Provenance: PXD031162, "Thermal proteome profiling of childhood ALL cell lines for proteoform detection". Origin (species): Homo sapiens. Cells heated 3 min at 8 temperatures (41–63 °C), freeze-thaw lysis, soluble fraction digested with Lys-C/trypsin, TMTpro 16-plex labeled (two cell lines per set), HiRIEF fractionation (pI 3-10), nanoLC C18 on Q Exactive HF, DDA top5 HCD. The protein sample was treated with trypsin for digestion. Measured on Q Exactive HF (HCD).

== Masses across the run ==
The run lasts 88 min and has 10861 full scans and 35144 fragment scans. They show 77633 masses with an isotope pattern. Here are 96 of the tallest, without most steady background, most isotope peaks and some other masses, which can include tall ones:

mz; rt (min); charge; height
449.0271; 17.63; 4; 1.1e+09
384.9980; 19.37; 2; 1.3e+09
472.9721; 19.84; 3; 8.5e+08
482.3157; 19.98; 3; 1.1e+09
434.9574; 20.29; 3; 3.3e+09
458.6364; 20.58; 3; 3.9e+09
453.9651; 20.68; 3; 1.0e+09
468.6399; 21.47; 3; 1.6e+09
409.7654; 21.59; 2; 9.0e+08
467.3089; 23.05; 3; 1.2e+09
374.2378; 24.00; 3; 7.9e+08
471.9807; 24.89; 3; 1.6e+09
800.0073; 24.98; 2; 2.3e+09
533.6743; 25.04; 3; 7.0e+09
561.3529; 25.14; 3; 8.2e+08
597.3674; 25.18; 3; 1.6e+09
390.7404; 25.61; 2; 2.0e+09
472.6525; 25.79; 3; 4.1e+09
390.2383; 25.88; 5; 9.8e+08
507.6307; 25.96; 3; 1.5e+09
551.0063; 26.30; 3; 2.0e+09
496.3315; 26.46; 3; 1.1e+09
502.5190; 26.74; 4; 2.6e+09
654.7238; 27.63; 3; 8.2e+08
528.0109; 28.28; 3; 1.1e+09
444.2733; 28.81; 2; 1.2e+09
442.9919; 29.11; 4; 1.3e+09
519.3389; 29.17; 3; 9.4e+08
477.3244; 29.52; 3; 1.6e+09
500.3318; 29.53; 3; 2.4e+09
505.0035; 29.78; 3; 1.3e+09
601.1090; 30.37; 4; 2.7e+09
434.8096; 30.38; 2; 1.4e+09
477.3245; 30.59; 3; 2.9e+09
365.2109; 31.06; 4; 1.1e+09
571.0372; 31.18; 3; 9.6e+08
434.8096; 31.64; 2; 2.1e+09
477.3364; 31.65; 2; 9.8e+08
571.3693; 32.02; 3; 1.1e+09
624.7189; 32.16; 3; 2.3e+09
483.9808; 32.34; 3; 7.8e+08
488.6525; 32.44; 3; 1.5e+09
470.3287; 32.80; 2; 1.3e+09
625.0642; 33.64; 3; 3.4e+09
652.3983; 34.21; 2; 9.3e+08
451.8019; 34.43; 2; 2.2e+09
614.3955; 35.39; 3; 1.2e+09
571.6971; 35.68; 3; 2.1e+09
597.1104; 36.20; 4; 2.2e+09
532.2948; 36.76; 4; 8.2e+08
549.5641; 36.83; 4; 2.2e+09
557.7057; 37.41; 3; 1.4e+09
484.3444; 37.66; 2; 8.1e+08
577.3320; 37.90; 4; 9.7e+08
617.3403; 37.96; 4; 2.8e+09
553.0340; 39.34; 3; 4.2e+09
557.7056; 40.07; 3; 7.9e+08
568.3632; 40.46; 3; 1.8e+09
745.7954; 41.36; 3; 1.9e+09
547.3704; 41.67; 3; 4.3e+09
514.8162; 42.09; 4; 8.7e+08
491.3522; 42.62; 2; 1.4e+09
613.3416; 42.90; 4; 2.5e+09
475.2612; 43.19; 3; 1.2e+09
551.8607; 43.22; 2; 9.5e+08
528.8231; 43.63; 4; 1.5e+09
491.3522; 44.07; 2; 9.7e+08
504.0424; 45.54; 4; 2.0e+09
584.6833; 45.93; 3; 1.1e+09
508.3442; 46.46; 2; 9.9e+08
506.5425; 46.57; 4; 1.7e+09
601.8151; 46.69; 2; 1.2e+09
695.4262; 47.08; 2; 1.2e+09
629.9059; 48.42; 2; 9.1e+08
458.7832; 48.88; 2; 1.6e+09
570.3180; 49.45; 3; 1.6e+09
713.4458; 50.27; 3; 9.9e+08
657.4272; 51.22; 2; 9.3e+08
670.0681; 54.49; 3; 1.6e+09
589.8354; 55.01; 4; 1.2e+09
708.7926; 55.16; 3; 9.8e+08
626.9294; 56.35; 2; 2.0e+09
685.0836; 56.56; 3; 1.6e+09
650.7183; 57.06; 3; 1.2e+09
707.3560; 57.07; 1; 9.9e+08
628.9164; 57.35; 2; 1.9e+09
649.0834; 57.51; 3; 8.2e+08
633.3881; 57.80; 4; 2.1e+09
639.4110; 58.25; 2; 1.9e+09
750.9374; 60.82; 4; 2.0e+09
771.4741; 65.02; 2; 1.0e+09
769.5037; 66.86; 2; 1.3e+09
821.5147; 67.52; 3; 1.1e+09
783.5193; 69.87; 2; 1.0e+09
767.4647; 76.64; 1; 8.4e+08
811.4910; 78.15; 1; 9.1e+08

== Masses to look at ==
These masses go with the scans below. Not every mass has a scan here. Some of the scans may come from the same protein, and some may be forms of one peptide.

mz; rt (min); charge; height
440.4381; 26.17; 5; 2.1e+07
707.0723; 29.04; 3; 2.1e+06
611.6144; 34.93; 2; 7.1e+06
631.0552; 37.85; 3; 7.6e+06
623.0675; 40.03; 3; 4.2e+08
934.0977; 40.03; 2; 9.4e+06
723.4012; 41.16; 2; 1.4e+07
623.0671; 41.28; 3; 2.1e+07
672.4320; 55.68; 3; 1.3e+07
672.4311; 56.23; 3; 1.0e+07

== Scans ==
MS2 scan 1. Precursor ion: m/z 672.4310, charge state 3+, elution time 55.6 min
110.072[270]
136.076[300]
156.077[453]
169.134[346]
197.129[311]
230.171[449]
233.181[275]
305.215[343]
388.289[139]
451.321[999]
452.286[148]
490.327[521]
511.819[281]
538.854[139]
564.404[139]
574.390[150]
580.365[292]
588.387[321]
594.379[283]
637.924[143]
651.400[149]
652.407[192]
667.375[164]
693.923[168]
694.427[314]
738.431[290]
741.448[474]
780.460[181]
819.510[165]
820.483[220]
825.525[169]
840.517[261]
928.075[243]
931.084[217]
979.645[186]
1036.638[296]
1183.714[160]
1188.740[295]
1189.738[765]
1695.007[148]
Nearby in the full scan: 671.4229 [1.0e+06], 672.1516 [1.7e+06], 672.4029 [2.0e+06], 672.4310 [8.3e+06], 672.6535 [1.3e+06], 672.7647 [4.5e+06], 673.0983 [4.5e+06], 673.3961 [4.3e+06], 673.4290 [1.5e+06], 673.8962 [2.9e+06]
Ions assigned:
451.32,y1 +K[TMTpro]
594.38,y2 +E[Methyl]
741.45,y3 +F
840.52,y4 +V
1036.64,y6 +PV
979.65,b3 +[TMTpro]-K[TMTpro]LE
490.33,b3²⁺
538.85,b4²⁺ +P
588.39,b5²⁺ +V
637.92,b6²⁺ +V
305.22,intact tag
Top candidate: [TMTpro]-K[TMTpro]LEPVVFE[Methyl]K[TMTpro] (probable)

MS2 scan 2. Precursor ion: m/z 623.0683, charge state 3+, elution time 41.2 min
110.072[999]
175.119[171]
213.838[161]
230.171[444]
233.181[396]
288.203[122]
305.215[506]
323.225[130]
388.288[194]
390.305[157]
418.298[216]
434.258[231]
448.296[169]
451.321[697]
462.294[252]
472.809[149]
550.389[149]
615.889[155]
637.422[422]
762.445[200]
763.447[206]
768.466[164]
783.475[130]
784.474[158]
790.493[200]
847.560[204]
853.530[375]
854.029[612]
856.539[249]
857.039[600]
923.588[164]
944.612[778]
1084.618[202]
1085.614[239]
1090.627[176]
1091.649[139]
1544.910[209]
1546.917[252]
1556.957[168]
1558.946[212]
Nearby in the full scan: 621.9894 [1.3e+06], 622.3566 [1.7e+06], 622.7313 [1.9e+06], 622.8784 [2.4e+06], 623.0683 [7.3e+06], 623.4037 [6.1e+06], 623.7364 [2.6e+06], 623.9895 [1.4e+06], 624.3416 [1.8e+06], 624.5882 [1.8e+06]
Ions assigned:
451.32,y1 +K[TMTpro]
550.39,y2 +V
637.42,y3 +S
847.56,y5 +PI
944.61,y6 +P
472.81,y6²⁺
434.26,b1 +[TMTpro]-E
923.59,b3 +GK[TMTpro]
462.29,b3²⁺
615.89,b6²⁺ +PPI
305.22,intact tag
Top candidate: [TMTpro]-EGK[TMTpro]PPISVK[TMTpro] (confident)

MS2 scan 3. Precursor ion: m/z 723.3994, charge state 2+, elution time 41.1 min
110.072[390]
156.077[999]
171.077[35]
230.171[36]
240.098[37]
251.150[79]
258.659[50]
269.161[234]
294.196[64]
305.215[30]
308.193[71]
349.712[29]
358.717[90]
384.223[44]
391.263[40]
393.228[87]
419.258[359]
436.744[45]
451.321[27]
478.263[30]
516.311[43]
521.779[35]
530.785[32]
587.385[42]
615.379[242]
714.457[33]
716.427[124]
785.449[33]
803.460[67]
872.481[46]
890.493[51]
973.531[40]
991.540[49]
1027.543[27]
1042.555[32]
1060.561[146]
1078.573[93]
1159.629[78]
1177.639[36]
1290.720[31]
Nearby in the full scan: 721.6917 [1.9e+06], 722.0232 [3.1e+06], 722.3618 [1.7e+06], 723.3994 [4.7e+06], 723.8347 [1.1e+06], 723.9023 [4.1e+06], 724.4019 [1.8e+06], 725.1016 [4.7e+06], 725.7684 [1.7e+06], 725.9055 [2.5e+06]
Ions assigned:
156.08,y1 +H
269.16,y2 +L
1027.54,y10
419.26,b1 +[TMTpro]-N
516.31,b2 +P
615.38,b3 +V
716.43,b4 +T
803.46,b5 +S
890.49,b6 +S
991.54,b7 +T
1078.57,b8 +S
1177.64,b9 +V
1290.72,b10 +L
251.15,y2-H2O
785.45,b5-H2O
872.48,b6-H2O
973.53,b7-H2O
1060.56,b8-H2O
1159.63,b9-H2O
391.26,a1
587.39,a3
110.07,immonium H
305.22,intact tag
Top candidate: [TMTpro]-NPVTSSTSVLH (confident)

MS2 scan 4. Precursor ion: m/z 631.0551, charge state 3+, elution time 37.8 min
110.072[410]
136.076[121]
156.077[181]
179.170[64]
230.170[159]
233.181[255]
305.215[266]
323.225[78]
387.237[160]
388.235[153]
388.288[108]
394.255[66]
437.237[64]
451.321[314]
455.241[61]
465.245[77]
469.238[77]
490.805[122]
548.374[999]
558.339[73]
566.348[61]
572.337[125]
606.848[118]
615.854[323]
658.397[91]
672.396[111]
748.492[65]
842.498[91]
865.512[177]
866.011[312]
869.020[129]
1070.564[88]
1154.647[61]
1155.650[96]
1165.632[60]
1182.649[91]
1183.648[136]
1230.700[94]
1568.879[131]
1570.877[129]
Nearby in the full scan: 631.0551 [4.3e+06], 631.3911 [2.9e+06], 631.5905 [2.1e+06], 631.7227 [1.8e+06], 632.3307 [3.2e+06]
Ions assigned:
451.32,y1 +K[TMTpro]
548.37,y2 +P
748.49,y4 +SI
1154.65,y7 +NEY
490.81,b3²⁺ +[TMTpro]-K[TMTpro]NE
572.34,b4²⁺ +Y
1230.70,b5 +S
615.85,b5²⁺
672.40,b6²⁺ +I
606.85,b5-H2O²⁺
136.08,immonium Y
305.22,intact tag
Top candidate: [TMTpro]-K[TMTpro]NEYSIPK[TMTpro] (confident)

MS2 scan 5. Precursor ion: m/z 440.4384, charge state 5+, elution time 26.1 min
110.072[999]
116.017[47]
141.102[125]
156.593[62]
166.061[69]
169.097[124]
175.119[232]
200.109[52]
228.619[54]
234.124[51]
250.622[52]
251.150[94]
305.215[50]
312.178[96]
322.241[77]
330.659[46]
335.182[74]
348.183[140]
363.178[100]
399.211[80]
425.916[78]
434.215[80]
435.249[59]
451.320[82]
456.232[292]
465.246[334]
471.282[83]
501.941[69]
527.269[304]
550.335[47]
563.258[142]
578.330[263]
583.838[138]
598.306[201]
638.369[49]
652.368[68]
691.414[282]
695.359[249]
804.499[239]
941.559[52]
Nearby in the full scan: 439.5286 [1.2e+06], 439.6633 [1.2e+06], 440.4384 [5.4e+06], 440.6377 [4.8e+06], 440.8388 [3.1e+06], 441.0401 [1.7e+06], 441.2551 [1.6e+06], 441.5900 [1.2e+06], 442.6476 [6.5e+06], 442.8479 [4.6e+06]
Ions assigned:
175.12,y1 +R
312.18,y2 +H
156.59,y2²⁺
399.21,y3 +S
200.11,y3²⁺
456.23,y4 +G
228.62,y4²⁺
527.27,y5 +A
598.31,y6 +A
695.36,y7 +P
348.18,y7²⁺
465.25,b1 +[TMTpro]-C[Carbamidomethyl]
578.33,b2 +L
691.41,b3 +L
804.50,b4 +L
941.56,b5 +H
471.28,b5²⁺
583.84,b8²⁺ +PAG
652.37,b9²⁺ +H
435.25,b9³⁺
501.94,b11³⁺ +AE
550.34,a2
141.10,int. PA-CO
169.10,int. PA
251.15,int. LH
363.18,int. HPAG
434.22,int. PAGHA
563.26,int. PAGHAE
110.07,immonium H
305.22,intact tag
Top candidate: [TMTpro]-C[Carbamidomethyl]LLLHPAGHAEPAAGSHR (confident)

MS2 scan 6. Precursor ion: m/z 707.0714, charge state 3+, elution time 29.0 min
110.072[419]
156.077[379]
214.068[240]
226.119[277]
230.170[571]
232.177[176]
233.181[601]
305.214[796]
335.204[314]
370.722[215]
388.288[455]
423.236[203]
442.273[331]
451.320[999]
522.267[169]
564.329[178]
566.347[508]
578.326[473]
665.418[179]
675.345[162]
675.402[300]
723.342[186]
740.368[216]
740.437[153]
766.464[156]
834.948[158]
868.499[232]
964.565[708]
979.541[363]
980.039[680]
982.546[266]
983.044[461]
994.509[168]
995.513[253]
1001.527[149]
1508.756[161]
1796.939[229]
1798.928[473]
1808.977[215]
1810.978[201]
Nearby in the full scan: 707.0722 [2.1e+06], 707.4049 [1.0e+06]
Ions assigned:
451.32,y1 +K[TMTpro]
566.35,y2 +N[Deamidated]
665.42,y3 +V
766.46,y4 +T
964.57,y6 +PT
522.27,b2 +[TMTpro]-GC[Carbamidomethyl]
723.34,b4 +SN
578.33,b5²⁺ +K[TMTpro]
834.95,b10²⁺
305.21,intact tag
Top candidate: [TMTpro]-GC[Carbamidomethyl]SNK[TMTpro]PTTVN[Deamidated]K[TMTpro] (confident)

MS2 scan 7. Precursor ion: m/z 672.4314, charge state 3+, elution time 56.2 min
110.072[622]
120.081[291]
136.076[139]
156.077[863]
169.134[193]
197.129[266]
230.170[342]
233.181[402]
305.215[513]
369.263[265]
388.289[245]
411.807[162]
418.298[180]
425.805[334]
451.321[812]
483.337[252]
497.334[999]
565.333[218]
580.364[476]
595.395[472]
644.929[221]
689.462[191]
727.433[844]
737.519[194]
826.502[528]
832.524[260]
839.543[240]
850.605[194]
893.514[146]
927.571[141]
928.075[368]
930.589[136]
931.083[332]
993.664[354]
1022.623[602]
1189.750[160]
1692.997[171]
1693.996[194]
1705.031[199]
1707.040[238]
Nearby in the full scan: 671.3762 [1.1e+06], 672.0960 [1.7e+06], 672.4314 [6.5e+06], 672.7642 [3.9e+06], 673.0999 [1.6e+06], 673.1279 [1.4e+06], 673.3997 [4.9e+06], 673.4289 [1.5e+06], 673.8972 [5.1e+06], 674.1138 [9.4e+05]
Ions assigned:
451.32,y1 +K[TMTpro]
580.36,y2 +E
727.43,y3 +F
826.50,y4 +V
1022.62,y6 +PV
737.52,b1 +[TMTpro]-K[TMTpro]
369.26,b1²⁺
850.61,b2 +L
425.81,b2²⁺
993.66,b3 +E[Methyl]
497.33,b3²⁺
595.40,b5²⁺ +PV
644.93,b6²⁺ +V
169.13,int. PV-CO
197.13,int. PV
120.08,immonium F
305.22,intact tag
Top candidate: [TMTpro]-K[TMTpro]LE[Methyl]PVVFEK[TMTpro] (probable)

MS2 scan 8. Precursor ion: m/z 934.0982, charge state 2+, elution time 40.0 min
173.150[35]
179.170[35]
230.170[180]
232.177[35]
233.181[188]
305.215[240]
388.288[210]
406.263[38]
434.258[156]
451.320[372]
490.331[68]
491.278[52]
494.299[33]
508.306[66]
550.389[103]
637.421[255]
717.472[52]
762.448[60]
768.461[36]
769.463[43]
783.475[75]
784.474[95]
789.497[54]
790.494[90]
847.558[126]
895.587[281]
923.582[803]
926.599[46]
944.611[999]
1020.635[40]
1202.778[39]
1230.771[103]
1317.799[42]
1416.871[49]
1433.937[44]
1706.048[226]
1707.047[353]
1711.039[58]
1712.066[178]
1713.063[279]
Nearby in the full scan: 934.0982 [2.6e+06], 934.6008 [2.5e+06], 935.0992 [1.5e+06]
Same neutral mass as scan 2, in a different charge state. The peaks in common include that scan's b1, b3, y1, y2, y3, y5 and y6.
Ions assigned:
451.32,y1 +K[TMTpro]
550.39,y2 +V
637.42,y3 +S
847.56,y5 +PI
944.61,y6 +P
1433.94,y8 +GK[TMTpro]
717.47,y8²⁺
434.26,b1 +[TMTpro]-E
491.28,b2 +G
923.58,b3 +K[TMTpro]
1020.64,b4 +P
1230.77,b6 +PI
1317.80,b7 +S
1416.87,b8 +V
926.60,y6-H2O
406.26,a1
895.59,a3
1202.78,a6
490.33,int. GK[TMTpro]
494.30,int. PPISV
305.22,intact tag
Top candidate: [TMTpro]-EGK[TMTpro]PPISVK[TMTpro] (confident)

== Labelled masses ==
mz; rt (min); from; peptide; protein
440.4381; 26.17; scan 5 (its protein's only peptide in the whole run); [TMTpro]-C[Carbamidomethyl]LLLHPAGHAEPAAGSHR; WRNIP1 (rests on one peptide)
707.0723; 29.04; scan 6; [TMTpro]-GC[Carbamidomethyl]SNK[TMTpro]PTTVN[Deamidated]K[TMTpro]; NEDD1
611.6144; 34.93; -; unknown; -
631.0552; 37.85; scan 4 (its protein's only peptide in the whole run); [TMTpro]-K[TMTpro]NEYSIPK[TMTpro]; PLK1 (rests on one peptide)
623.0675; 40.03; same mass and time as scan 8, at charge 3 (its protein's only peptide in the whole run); [TMTpro]-EGK[TMTpro]PPISVK[TMTpro]; AP1M1 (rests on one peptide)
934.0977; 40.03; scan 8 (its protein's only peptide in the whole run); [TMTpro]-EGK[TMTpro]PPISVK[TMTpro]; AP1M1 (rests on one peptide)
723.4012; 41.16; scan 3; [TMTpro]-NPVTSSTSVLH; NEDD1
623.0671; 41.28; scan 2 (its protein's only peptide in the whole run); [TMTpro]-EGK[TMTpro]PPISVK[TMTpro]; AP1M1 (rests on one peptide)
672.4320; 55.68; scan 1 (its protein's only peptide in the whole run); [TMTpro]-K[TMTpro]LEPVVFE[Methyl]K[TMTpro]; SMAP2 (rests on one peptide)
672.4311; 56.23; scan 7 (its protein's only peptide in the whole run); [TMTpro]-K[TMTpro]LE[Methyl]PVVFEK[TMTpro]; SMAP2 (rests on one peptide)

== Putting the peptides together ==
- Scans 3 and 6: 2 peptides of Protein NEDD1 (NEDD1, Q8NHV4). These scans cover residues 313-323 and 448-458 of its 660 residues.